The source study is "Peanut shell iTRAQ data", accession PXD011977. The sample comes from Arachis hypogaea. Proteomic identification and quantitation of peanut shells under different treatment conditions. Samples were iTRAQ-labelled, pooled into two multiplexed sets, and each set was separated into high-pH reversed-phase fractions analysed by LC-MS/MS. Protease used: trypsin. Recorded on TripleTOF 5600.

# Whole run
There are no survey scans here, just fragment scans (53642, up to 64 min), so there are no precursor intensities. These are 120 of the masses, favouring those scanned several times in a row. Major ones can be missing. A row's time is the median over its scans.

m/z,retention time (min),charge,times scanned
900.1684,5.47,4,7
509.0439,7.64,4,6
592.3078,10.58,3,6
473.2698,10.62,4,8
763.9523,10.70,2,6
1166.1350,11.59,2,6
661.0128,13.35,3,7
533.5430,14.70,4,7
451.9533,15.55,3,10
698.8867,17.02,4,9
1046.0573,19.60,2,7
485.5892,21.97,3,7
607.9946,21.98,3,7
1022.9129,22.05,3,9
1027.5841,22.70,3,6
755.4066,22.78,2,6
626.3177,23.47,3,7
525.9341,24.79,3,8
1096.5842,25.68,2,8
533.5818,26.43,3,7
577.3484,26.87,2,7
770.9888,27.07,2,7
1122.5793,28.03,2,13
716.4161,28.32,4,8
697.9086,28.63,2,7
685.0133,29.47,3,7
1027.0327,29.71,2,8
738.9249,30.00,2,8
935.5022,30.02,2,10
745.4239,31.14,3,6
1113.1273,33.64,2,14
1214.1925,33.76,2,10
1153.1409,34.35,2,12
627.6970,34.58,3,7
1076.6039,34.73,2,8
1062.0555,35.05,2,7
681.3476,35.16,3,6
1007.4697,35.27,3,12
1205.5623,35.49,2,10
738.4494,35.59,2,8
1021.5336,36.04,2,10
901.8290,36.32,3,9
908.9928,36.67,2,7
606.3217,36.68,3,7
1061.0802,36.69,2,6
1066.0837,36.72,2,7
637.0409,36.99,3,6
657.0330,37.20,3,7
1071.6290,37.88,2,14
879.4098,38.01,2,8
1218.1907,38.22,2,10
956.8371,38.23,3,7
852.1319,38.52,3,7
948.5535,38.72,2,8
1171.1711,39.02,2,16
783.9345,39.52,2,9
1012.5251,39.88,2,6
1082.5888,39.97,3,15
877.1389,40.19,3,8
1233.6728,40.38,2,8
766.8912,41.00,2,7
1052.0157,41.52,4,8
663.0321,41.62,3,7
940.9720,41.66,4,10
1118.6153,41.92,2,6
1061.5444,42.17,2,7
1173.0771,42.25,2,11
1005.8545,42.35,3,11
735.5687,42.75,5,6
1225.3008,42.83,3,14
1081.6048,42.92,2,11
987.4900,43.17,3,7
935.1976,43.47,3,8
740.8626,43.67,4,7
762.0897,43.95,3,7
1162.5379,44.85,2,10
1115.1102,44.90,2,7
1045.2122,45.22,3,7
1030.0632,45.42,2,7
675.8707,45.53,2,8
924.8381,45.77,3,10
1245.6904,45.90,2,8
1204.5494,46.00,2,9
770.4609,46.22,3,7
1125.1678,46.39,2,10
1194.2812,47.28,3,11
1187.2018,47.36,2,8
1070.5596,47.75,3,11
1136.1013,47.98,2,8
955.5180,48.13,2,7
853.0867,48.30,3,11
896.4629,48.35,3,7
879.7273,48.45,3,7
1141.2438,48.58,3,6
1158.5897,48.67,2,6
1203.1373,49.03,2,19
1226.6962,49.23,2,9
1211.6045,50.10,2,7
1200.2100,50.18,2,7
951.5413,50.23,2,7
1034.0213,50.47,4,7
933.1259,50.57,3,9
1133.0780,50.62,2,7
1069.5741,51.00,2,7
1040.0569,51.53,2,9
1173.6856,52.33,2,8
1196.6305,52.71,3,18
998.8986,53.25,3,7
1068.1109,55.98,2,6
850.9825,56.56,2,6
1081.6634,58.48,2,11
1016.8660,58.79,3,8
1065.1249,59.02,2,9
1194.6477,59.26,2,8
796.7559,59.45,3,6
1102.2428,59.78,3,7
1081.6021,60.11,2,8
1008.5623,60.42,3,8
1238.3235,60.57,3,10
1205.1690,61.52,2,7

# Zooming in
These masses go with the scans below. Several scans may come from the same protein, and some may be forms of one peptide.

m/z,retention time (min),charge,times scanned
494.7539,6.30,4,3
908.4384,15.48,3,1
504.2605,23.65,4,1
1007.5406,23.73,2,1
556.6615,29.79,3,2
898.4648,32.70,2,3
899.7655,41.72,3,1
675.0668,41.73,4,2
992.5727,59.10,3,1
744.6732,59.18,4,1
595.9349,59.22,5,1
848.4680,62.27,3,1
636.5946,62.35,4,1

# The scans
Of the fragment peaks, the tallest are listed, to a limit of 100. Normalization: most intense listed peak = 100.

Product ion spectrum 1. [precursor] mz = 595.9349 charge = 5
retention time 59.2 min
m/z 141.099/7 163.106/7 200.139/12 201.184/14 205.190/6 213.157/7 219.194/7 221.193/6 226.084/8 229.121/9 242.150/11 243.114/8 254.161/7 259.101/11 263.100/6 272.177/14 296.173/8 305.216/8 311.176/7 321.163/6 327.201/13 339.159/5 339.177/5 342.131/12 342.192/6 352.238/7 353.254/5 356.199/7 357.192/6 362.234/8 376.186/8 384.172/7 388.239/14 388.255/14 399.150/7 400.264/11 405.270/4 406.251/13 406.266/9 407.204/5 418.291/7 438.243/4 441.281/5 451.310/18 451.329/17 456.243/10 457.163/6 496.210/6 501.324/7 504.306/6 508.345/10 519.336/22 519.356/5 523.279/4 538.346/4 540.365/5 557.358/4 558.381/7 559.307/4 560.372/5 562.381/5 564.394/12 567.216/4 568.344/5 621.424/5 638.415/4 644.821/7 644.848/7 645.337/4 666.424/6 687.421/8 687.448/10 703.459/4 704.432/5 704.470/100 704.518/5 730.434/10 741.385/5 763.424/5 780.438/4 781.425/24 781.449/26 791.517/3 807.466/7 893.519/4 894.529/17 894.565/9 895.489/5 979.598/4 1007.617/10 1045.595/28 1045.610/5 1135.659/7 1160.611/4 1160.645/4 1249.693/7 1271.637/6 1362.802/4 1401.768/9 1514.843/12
Fragment annotation:
451.310 → y1 +K(+304.21)
704.470 → y3 +PR
1045.595 → y6 +PED
1160.611 → y7 +D
644.848 → y8²⁺ +Q
1401.768 → y9 +I
1514.843 → y10 +L
807.466 → y11²⁺ +V
406.266 → b1 +(+304.21)-T
519.336 → b2 +L
666.424 → b3 +F
781.449 → b4 +D
894.529 → b5 +L
1007.617 → b6 +L
1135.659 → b7 +Q
1249.693 → b8 +N
1362.802 → b9 +I
687.448 → y3-NH3
1271.637 → y8-NH3
501.324 → b2-H2O
763.424 → b4-H2O
638.415 → a3
342.131 → int DPE
376.186 → int LFD
305.216 → tag ion
Hits:
* (+304.21)-TLFDLLQNIVLIQDPEDPRK(+304.21) (0.99)
From: 4-alpha-glucanotransferase (Ahy_B06g083622, A0A444YQ95)

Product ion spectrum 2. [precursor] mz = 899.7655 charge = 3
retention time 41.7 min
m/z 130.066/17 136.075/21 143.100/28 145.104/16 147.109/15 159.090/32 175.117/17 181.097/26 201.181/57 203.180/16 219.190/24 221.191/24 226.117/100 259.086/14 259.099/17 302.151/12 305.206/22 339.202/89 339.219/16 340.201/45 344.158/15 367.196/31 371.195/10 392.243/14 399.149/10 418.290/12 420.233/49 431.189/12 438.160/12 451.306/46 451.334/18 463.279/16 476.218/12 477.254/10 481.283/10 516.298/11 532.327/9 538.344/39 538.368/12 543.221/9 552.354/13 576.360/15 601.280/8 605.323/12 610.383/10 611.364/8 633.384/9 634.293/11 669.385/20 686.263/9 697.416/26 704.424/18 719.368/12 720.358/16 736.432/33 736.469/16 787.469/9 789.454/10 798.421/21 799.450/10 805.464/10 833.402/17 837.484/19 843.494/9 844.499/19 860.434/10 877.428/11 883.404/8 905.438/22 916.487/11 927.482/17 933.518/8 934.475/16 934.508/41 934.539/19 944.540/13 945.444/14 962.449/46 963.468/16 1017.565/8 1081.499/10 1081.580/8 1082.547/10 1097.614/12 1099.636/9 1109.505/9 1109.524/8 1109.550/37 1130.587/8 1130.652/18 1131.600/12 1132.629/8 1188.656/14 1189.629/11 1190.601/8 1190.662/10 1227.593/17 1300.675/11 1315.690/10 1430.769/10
Fragment annotation:
451.306 → y1 +K(+304.21)
538.344 → y2 +S
669.385 → y3 +M
798.421 → y4 +E
927.482 → y5 +E
1227.593 → y7 +NW
420.233 → b1 +(+304.21)-N(+0.98)
477.254 → b2 +G
605.323 → b3 +Q
719.368 → b4 +N
905.438 → b5 +W
962.449 → b6 +G
1109.524 → b7 +F
945.444 → b6-NH3
392.243 → a1
136.075 → Imm-Y
159.090 → Imm-W
Hits:
* (+304.21)-N(+0.98)GQNWGFPTYNWEEMSK(+304.21) (0.99)
From: 4-alpha-glucanotransferase (Ahy_B06g083622, A0A444YQ95)

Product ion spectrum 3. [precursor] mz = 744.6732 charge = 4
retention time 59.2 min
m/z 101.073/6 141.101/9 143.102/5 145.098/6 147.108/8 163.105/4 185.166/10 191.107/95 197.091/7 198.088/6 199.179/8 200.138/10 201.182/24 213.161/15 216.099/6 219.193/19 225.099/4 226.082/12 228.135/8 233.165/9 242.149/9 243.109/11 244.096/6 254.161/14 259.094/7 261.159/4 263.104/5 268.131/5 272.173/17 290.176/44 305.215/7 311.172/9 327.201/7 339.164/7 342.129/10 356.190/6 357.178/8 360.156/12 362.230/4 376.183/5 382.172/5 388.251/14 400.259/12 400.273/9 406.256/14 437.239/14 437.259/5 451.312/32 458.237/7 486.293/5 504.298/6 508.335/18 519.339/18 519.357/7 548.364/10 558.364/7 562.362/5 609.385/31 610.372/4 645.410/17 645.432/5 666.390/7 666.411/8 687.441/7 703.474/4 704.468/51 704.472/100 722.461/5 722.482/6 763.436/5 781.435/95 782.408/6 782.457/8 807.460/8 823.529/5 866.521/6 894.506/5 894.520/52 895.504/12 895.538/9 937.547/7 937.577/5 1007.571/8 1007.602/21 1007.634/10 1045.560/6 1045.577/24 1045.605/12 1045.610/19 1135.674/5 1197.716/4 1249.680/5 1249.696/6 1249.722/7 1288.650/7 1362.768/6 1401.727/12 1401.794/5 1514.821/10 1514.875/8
Same neutral mass as scan 1, at another charge and at about the same time. Shared peaks include scan 1's b5, b6, b7, y1, y3, y6, y10 and y11²⁺.
Fragment annotation:
451.312 → y1 +K(+304.21)
704.472 → y3 +PR
1045.605 → y6 +PED
1514.875 → y10
807.460 → y11²⁺ +V
406.256 → b1 +(+304.21)-T
519.339 → b2 +L
666.411 → b3 +F
781.435 → b4 +D
894.520 → b5 +L
1007.602 → b6 +L
1135.674 → b7 +Q
1249.722 → b8 +N
1362.768 → b9 +I
687.441 → y3-NH3
763.436 → b4-H2O
866.521 → a5
327.201 → int NIV
342.129 → int DPE
356.190 → int LQN
357.178 → int IQD
376.183 → int LFD
Hits:
* (+304.21)-TLFDLLQNIVLIQDPEDPRK(+304.21) (0.99)
From: 4-alpha-glucanotransferase (Ahy_B06g083622, A0A444YQ95)

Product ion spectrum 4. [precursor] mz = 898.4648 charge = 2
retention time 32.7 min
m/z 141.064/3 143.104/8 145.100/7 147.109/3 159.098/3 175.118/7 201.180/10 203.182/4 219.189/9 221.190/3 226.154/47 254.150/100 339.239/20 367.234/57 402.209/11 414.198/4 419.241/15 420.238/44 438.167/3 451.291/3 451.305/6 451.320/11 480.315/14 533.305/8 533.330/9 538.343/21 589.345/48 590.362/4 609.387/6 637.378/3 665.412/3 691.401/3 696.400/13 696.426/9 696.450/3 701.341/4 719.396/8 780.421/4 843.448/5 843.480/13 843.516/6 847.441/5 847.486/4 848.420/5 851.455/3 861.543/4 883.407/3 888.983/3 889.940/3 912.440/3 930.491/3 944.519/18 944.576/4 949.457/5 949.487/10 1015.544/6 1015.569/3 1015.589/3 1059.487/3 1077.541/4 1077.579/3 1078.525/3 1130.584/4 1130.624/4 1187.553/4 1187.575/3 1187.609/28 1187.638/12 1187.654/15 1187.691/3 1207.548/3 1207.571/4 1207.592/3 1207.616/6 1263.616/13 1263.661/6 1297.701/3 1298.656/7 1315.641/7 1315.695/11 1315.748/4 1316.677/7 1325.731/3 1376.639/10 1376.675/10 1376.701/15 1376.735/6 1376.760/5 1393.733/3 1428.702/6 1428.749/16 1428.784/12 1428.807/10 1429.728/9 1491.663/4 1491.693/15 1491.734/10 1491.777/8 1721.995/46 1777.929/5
Fragment annotation:
175.118 → y1 +R
419.241 → y3 +PF
589.345 → y5 +GI
848.420 → y8 +GSD
949.487 → y9 +T
1077.541 → y10 +Q
1263.616 → y11 +W
1376.701 → y12 +L
420.238 → b1 +(+304.21)-D
533.330 → b2 +L
719.396 → b3 +W
1207.592 → b8
402.209 → y3-NH3
930.491 → b5-H2O
691.401 → a3
889.940 → prec-NH3²⁺
Hits:
* (+304.21)-DLWQTGSDGIPFR (0.99)
From: 4-alpha-glucanotransferase (Ahy_B06g083622, A0A444YQ95)

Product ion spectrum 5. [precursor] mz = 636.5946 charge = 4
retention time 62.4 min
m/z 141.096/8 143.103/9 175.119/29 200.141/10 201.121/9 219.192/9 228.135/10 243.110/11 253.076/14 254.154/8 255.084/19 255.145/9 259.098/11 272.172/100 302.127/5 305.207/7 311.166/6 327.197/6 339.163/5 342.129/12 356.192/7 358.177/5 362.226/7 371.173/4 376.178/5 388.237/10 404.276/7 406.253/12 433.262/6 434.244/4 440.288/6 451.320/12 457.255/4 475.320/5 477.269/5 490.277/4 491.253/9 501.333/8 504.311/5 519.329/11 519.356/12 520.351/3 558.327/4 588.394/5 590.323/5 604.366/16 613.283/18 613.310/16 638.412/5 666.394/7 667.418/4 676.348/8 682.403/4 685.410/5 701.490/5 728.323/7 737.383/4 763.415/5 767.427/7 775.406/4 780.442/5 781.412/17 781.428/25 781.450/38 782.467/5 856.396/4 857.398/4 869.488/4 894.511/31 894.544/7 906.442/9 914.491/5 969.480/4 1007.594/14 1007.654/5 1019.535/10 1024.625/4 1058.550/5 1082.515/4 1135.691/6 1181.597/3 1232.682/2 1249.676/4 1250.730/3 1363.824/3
Compared with scan 1, this peptide measures about 432.29 Da lighter. Shared peaks include scan 1's b4 and b5. Shifted by that mass: scan 1's y7 to 728.323 (y6 here), y9 to 969.480 (y8 here).
Fragment annotation:
175.119 → y1 +R
272.172 → y2 +P
613.283 → y5 +PED
728.323 → y6 +D
856.396 → y7 +Q
969.480 → y8 +I
1181.597 → y10 +VL
406.253 → b1 +(+304.21)-T
781.450 → b4 +LFD
894.511 → b5 +L
1007.594 → b6 +L
255.145 → y2-NH3
501.333 → b2-H2O
763.415 → b4-H2O
1232.682 → b8-NH3
638.412 → a3
342.129 → int DPE
356.192 → int LQN
440.288 → int NIVL
857.398 → y7 13C
Hits:
* (+304.21)-TLFDLLQNIVLIQDPEDPR (0.99)
From: 4-alpha-glucanotransferase (Ahy_B06g083622, A0A444YQ95)

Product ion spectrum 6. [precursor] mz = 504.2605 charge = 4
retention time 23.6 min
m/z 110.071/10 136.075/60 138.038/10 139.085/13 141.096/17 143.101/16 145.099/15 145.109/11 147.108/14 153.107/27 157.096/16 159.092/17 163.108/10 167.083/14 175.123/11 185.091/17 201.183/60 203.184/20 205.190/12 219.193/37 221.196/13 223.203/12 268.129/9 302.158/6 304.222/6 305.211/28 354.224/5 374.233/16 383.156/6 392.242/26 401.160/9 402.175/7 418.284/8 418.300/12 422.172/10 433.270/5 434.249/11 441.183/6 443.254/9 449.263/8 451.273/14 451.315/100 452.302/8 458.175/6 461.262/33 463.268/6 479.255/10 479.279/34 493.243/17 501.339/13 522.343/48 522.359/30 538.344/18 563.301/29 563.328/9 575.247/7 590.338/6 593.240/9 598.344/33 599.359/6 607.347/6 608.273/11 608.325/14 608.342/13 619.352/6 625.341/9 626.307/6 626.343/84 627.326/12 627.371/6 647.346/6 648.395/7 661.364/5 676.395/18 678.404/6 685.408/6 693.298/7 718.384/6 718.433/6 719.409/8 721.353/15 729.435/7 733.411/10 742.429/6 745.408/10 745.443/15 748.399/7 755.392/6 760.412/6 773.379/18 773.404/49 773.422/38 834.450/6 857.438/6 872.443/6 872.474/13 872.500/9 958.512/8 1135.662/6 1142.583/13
Fragment annotation:
451.315 → y1 +K(+304.21)
522.359 → y2 +A
685.408 → y3 +Y
742.429 → y4 +G
958.512 → y6 +TD
1142.583 → y8 +PS
392.242 → b1 +(+304.21)-S
479.279 → b2 +S
626.343 → b3 +F
773.422 → b4 +F
872.474 → b5 +V
563.301 → y8-NH3²⁺
461.262 → b2-H2O
608.342 → b3-H2O
755.392 → b4-H2O
451.273 → a2
598.344 → a3
745.408 → a4
136.075 → Imm-Y
305.211 → tag ion
Hits:
* (+304.21)-SSFFVPSTDGYAK(+304.21) (0.99)
From: Very-long-chain 3-oxoacyl-CoA reductase (Ahy_B10g101737, A0A444X096)

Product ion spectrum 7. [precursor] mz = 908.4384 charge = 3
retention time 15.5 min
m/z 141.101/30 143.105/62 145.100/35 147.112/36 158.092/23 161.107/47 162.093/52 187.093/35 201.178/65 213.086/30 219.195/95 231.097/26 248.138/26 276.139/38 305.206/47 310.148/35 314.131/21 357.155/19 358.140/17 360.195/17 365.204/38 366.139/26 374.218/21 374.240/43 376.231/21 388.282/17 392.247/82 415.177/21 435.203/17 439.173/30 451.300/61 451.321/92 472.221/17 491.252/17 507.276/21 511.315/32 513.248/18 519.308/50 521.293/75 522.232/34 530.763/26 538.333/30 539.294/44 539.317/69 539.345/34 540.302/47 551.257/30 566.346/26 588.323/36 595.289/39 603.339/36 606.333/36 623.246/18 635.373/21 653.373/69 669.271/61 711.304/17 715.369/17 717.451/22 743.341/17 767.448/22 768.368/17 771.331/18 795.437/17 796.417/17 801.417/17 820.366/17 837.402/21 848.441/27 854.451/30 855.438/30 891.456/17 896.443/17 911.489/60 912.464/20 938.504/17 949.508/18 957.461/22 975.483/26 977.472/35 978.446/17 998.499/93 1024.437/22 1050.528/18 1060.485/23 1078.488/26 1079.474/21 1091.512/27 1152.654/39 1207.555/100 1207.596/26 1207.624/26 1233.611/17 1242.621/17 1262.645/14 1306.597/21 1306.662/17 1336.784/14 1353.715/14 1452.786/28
Fragment annotation:
451.321 → y1 +K(+304.21)
566.346 → y2 +D
653.373 → y3 +S
854.451 → y5 +SN
911.489 → y6 +G
998.499 → y7 +S
392.247 → b1 +(+304.21)-S
539.317 → b2 +F
848.441 → b5 +PPD
977.472 → b6 +E
1207.596 → b8 +TE
1306.662 → b9 +V
635.373 → y3-H2O
491.252 → y7-NH3²⁺
521.293 → b2-H2O
511.315 → a2
669.271 → int PPDETE
Hits:
* (+304.21)-SFPPDETEVSSSSASGSNSDK(+304.21) (0.99)
From: 4-alpha-glucanotransferase (Ahy_B06g083622, A0A444YQ95)

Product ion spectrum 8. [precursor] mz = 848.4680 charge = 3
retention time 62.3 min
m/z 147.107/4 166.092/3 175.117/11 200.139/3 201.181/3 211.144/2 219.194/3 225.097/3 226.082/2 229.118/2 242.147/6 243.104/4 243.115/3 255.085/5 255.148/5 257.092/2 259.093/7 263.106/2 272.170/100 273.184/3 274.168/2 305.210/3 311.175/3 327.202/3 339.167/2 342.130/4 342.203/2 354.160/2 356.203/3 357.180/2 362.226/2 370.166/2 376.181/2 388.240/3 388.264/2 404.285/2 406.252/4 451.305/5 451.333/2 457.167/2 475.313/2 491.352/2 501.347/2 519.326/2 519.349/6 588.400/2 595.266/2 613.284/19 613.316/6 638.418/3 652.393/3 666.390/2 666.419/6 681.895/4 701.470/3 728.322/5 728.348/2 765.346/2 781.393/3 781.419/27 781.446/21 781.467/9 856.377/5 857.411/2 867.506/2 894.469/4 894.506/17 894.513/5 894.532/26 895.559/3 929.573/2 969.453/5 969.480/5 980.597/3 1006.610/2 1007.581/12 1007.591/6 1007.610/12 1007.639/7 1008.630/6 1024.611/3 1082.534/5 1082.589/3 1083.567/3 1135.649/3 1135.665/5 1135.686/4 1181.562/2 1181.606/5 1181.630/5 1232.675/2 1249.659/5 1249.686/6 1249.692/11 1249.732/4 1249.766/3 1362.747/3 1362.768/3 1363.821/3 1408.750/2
Same neutral mass as scan 5, in a different charge state and at about the same time. Shared peaks include scan 5's b5, b6, y1, y2, y5, y6, y7 and y10.
Fragment annotation:
175.117 → y1 +R
272.170 → y2 +P
613.284 → y5 +PED
728.322 → y6 +D
856.377 → y7 +Q
969.453 → y8 +I
1082.534 → y9 +L
1181.606 → y10 +V
1408.750 → y12 +NI
519.349 → b2 +(+304.21)-TL
666.419 → b3 +F
781.446 → b4 +D
894.532 → b5 +L
1007.610 → b6 +L
1135.665 → b7 +Q
1249.692 → b8 +N
1362.768 → b9 +I
255.148 → y2-NH3
370.166 → y3-NH3
1232.675 → b8-NH3
491.352 → a2
638.418 → a3
229.118 → int DL
242.147 → int LQ
327.202 → int NIV
342.130 → int DPE
342.203 → int DLL
305.210 → tag ion
Hits:
* (+304.21)-TLFDLLQNIVLIQDPEDPR (0.99)
From: 4-alpha-glucanotransferase (Ahy_B06g083622, A0A444YQ95)

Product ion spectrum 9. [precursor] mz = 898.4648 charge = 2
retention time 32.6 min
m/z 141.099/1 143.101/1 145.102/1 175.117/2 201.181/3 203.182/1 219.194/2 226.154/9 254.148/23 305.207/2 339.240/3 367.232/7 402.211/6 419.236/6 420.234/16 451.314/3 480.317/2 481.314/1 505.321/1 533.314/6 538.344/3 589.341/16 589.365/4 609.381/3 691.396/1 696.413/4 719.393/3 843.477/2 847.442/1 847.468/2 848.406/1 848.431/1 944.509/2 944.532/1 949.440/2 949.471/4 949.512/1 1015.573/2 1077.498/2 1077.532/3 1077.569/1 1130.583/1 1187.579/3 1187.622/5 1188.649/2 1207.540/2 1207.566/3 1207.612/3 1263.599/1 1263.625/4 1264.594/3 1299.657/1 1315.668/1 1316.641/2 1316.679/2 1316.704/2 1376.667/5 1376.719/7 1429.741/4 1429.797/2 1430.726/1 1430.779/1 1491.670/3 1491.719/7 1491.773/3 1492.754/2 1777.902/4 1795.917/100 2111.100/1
The same precursor as scan 4 and at about the same time. Shared peaks include scan 4's y1, y3, y5, y8, y9, y10, y11 and y12.
Fragment annotation:
175.117 → y1 +R
419.236 → y3 +PF
589.341 → y5 +GI
848.431 → y8 +GSD
949.471 → y9 +T
1077.532 → y10 +Q
1263.599 → y11 +W
1376.719 → y12 +L
420.234 → b1 +(+304.21)-D
533.314 → b2 +L
719.393 → b3 +W
847.468 → b4 +Q
1207.612 → b8
1264.594 → b9 +G
402.211 → y3-NH3
505.321 → a2
691.396 → a3
1795.917 → prec
305.207 → tag ion
Hits:
* (+304.21)-DLWQTGSDGIPFR (0.99)
From: 4-alpha-glucanotransferase (Ahy_B06g083622, A0A444YQ95)

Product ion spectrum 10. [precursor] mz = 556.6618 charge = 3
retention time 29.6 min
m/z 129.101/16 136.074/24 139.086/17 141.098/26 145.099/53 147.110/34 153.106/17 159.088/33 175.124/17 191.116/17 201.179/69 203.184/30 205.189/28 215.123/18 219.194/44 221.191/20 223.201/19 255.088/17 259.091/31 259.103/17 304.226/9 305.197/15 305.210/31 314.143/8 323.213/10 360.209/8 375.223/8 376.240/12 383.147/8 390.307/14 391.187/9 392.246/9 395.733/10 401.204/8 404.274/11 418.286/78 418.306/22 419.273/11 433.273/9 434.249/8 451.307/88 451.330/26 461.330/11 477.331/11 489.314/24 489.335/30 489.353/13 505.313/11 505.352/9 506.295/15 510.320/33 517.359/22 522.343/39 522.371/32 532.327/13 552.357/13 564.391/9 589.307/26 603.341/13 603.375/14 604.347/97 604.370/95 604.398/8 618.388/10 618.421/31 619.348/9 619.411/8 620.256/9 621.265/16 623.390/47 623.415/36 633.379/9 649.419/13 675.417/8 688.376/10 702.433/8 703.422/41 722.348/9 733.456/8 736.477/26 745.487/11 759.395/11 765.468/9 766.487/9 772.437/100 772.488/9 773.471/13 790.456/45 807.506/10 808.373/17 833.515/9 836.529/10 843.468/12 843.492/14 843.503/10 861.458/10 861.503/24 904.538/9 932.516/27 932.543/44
Fragment annotation:
623.415 → y3 +TAK(+304.21)
736.477 → y4 +I
404.274 → y5²⁺ +A
418.306 → b1 +(+304.21)-L
489.335 → b2 +A
604.370 → b3 +D
703.422 → b4 +V
790.456 → b5 +S
861.503 → b6 +A
932.543 → b7 +A
772.437 → b5-H2O
843.492 → b6-H2O
390.307 → a1
461.330 → a2
Hits:
* (+304.21)-LADVSAAITAK(+304.21) (0.50)
* (+304.21)-LADVSAALTAK(+304.21) (0.50)
Mass alone cannot separate the I and L versions.
From: Very-long-chain 3-oxoacyl-CoA reductase (Ahy_B10g101737, A0A444X096)

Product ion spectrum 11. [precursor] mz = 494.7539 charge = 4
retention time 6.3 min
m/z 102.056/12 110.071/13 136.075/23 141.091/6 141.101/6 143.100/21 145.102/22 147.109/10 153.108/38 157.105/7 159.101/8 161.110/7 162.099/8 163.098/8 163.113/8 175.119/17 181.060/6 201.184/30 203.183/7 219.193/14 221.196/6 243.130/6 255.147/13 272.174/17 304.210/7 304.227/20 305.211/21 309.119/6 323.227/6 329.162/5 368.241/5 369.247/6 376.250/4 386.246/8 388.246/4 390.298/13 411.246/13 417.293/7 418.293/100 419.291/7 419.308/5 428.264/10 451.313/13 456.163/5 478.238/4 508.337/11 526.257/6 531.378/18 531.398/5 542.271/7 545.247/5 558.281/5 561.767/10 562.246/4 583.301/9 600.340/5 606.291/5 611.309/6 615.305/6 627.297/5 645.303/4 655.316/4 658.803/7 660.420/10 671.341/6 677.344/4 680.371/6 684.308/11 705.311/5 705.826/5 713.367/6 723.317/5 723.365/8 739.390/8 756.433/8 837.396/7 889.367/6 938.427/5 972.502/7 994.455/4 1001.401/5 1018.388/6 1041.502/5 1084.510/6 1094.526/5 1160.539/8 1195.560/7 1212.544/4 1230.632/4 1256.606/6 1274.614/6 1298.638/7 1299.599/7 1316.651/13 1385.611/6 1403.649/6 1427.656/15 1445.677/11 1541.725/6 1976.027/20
Fragment annotation:
175.119 → y1 +R
272.174 → y2 +P
428.264 → y3 +R
756.433 → y6 +RGD
972.502 → y8 +TD
615.305 → y10²⁺ +QE
1316.651 → y11 +S
1445.677 → y12 +E
418.293 → b1 +(+304.21)-L
531.378 → b2 +I
660.420 → b3 +E
255.147 → y2-NH3
411.246 → y3-NH3
583.301 → y5-NH3
739.390 → y6-NH3
478.238 → y8-NH3²⁺
1084.510 → y9-NH3
542.271 → y9-H2O²⁺
606.291 → y10-H2O²⁺
1298.638 → y11-H2O
1299.599 → y11-NH3
1427.656 → y12-H2O
1541.725 → y13-NH3
390.298 → a1
102.056 → Imm-E
305.211 → tag ion
Hits:
* (+304.21)-LIESQETDRGDRPR (0.99)
From: peptidylprolyl isomerase (Ahy_A09g041695, A0A445BDL3)

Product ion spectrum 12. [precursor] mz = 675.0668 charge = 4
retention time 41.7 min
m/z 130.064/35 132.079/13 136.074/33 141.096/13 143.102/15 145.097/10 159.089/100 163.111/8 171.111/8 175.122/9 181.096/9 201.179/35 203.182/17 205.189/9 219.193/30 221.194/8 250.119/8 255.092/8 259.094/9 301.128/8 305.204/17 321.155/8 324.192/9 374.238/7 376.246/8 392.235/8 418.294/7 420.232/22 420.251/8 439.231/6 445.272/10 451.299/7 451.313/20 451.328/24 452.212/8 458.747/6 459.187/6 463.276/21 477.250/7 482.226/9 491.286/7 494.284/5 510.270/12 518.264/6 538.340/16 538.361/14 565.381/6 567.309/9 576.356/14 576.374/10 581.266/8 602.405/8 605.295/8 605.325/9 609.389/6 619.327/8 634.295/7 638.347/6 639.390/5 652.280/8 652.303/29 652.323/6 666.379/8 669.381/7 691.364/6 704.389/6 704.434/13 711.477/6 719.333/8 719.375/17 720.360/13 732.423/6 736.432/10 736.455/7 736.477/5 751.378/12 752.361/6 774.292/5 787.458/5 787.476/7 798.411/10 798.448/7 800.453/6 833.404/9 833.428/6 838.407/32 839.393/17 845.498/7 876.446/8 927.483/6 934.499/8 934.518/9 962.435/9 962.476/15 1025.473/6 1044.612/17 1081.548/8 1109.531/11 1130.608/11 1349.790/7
Same neutral mass as scan 2, in a different charge state and at about the same time. The peaks in common include that scan's b1, b3, b4, b7, y1, y2, y3 and y5.
Fragment annotation:
451.313 → y1 +K(+304.21)
538.340 → y2 +S
669.381 → y3 +M
798.448 → y4 +E
927.483 → y5 +E
420.232 → b1 +(+304.21)-N(+0.98)
605.325 → b3 +GQ
719.375 → b4 +N
962.476 → b6 +WG
1109.531 → b7 +F
605.295 → y7-H2O²⁺
1081.548 → a7
136.074 → Imm-Y
159.089 → Imm-W
Hits:
* (+304.21)-N(+0.98)GQNWGFPTYNWEEMSK(+304.21) (0.85)
From: 4-alpha-glucanotransferase (Ahy_B06g083622, A0A444YQ95)

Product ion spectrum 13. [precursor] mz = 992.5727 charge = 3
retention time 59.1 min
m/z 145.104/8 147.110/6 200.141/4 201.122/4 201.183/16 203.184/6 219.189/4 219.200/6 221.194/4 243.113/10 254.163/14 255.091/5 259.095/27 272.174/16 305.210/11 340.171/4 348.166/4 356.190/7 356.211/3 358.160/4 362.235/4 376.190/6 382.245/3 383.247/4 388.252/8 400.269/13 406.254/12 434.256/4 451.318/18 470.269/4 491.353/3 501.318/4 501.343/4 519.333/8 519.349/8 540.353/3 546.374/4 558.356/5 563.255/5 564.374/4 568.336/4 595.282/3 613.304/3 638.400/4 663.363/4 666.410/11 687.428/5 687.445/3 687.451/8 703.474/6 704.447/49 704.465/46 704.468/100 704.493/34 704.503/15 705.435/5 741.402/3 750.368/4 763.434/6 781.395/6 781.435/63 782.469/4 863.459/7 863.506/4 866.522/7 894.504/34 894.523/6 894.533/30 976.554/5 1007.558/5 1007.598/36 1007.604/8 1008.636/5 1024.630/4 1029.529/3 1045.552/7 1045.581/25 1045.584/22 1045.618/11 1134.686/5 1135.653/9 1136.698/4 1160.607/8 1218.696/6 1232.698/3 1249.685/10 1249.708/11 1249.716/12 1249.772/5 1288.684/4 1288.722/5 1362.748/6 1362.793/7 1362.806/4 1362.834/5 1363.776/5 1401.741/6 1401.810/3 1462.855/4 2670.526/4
The same neutral mass as scan 3, in a different charge state and at about the same time. The peaks in common include that scan's b5, b6, b7, b8, b9, y1, y3 and y6.
Fragment annotation:
451.318 → y1 +K(+304.21)
704.468 → y3 +PR
1045.584 → y6 +PED
1160.607 → y7 +D
1288.684 → y8 +Q
1401.741 → y9 +I
406.254 → b1 +(+304.21)-T
519.349 → b2 +L
666.410 → b3 +F
781.435 → b4 +D
894.523 → b5 +L
1007.604 → b6 +L
1135.653 → b7 +Q
1249.708 → b8 +N
1362.793 → b9 +I
687.445 → y3-NH3
976.554 → y14-NH3²⁺
501.343 → b2-H2O
763.434 → b4-H2O
1232.698 → b8-NH3
491.353 → a2
866.522 → a5
356.190 → int LQN
595.282 → int PEDPR
305.210 → tag ion
Hits:
* (+304.21)-TLFDLLQNIVLIQDPEDPRK(+304.21) (0.99)
From: 4-alpha-glucanotransferase (Ahy_B06g083622, A0A444YQ95)

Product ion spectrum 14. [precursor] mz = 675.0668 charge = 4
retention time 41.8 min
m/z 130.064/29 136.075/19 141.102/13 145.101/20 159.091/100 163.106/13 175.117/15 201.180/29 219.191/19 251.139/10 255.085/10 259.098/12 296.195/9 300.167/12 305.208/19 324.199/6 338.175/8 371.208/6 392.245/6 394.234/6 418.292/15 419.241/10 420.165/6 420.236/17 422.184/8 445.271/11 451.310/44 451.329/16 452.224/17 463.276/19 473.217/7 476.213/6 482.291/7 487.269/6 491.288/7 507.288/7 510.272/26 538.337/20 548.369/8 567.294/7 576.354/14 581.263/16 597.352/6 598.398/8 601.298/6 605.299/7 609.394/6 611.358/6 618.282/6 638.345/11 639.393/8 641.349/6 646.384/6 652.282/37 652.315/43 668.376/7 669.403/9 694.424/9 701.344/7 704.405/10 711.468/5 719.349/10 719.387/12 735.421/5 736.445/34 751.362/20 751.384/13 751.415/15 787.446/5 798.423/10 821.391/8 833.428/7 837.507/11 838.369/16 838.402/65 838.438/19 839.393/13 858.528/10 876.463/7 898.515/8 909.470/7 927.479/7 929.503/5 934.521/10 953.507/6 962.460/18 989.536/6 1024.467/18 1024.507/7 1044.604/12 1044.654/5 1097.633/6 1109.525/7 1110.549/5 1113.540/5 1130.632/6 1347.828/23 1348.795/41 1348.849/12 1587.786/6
Same precursor as scan 12 and at about the same time. Recurring here: scan 12's b1, b6, b7, y1, y2 and y5.
Fragment annotation:
451.310 → y1 +K(+304.21)
538.337 → y2 +S
669.403 → y3 +M
798.423 → y4 +E
927.479 → y5 +E
1113.540 → y6 +W
420.236 → b1 +(+304.21)-N(+0.98)
719.349 → b4 +GQN
962.460 → b6 +WG
1109.525 → b7 +F
909.470 → y5-H2O
605.299 → y7-H2O²⁺
701.344 → b4-H2O
392.245 → a1
476.213 → int PTYN
136.075 → Imm-Y
159.091 → Imm-W
305.208 → tag ion
Hits:
* (+304.21)-N(+0.98)GQNWGFPTYNWEEMSK(+304.21) (0.90)
From: 4-alpha-glucanotransferase (Ahy_B06g083622, A0A444YQ95)

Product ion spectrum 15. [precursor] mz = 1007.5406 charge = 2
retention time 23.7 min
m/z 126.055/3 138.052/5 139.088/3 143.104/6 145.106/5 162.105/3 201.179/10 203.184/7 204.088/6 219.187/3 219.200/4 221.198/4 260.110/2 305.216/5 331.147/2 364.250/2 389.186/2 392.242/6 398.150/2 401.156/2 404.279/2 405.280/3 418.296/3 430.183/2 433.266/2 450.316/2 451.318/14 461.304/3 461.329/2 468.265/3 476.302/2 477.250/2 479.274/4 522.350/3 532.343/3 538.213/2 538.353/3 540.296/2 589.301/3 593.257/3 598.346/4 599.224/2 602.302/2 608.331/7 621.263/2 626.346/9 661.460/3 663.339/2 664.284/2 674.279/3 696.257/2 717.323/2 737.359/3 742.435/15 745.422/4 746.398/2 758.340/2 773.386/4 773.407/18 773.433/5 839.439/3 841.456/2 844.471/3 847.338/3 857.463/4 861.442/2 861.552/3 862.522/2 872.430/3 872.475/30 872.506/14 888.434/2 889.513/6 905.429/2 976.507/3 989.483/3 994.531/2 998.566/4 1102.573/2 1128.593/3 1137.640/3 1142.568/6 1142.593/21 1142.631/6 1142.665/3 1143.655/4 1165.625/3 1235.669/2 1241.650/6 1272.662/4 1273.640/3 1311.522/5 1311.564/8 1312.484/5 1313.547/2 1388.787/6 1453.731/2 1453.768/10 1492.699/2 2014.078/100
Same neutral mass as scan 6, at another charge and at about the same time. The peaks in common include scan 6's b2, b3, b4, b5, y1, y2, y4 and y8.
Fragment annotation:
451.318 → y1 +K(+304.21)
522.350 → y2 +A
742.435 → y4 +GY
857.463 → y5 +D
1142.593 → y8 +PST
1241.650 → y9 +V
392.242 → b1 +(+304.21)-S
479.274 → b2 +S
626.346 → b3 +F
773.407 → b4 +F
872.475 → b5 +V
1492.699 → b11
839.439 → y5-H2O
608.331 → b3-H2O
364.250 → a1
598.346 → a3
Hits:
* (+304.21)-SSFFVPSTDGYAK(+304.21) (0.99)
From: Very-long-chain 3-oxoacyl-CoA reductase (Ahy_B10g101737, A0A444X096)

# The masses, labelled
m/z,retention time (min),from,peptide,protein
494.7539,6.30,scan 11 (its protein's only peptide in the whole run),(+304.21)-LIESQETDRGDRPR,peptidylprolyl isomerase (A0A445BDL3) (rests on one peptide)
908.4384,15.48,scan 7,(+304.21)-SFPPDETEVSSSSASGSNSDK(+304.21),4-alpha-glucanotransferase (A0A444YQ95)
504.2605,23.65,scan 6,(+304.21)-SSFFVPSTDGYAK(+304.21),Very-long-chain 3-oxoacyl-CoA reductase (A0A444X096)
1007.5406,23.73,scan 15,(+304.21)-SSFFVPSTDGYAK(+304.21),Very-long-chain 3-oxoacyl-CoA reductase (A0A444X096)
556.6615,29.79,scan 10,(+304.21)-LADVSAAITAK(+304.21) (I or L uncertain),Very-long-chain 3-oxoacyl-CoA reductase (A0A444X096)
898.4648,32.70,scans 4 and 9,(+304.21)-DLWQTGSDGIPFR,4-alpha-glucanotransferase (A0A444YQ95)
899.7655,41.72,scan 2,(+304.21)-N(+0.98)GQNWGFPTYNWEEMSK(+304.21),4-alpha-glucanotransferase (A0A444YQ95)
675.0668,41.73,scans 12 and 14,(+304.21)-N(+0.98)GQNWGFPTYNWEEMSK(+304.21),4-alpha-glucanotransferase (A0A444YQ95)
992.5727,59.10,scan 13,(+304.21)-TLFDLLQNIVLIQDPEDPRK(+304.21),4-alpha-glucanotransferase (A0A444YQ95)
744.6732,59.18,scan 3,(+304.21)-TLFDLLQNIVLIQDPEDPRK(+304.21),4-alpha-glucanotransferase (A0A444YQ95)
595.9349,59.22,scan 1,(+304.21)-TLFDLLQNIVLIQDPEDPRK(+304.21),4-alpha-glucanotransferase (A0A444YQ95)
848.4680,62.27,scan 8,(+304.21)-TLFDLLQNIVLIQDPEDPR,4-alpha-glucanotransferase (A0A444YQ95)
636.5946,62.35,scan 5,(+304.21)-TLFDLLQNIVLIQDPEDPR,4-alpha-glucanotransferase (A0A444YQ95)

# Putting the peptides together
- Scans 1, 2, 3, 4, 5, 7, 8, 9, 12, 13 and 14: 5 peptides of 4-alpha-glucanotransferase (Ahy_B06g083622, A0A444YQ95). These scans cover residues 112-124, 503-519, 656-675 and 907-927 of its 942 residues.
- Scans 6, 10 and 15: 2 peptides of Very-long-chain 3-oxoacyl-CoA reductase (Ahy_B10g101737, A0A444X096). These scans cover residues 90-100 and 251-263 of its 321 residues.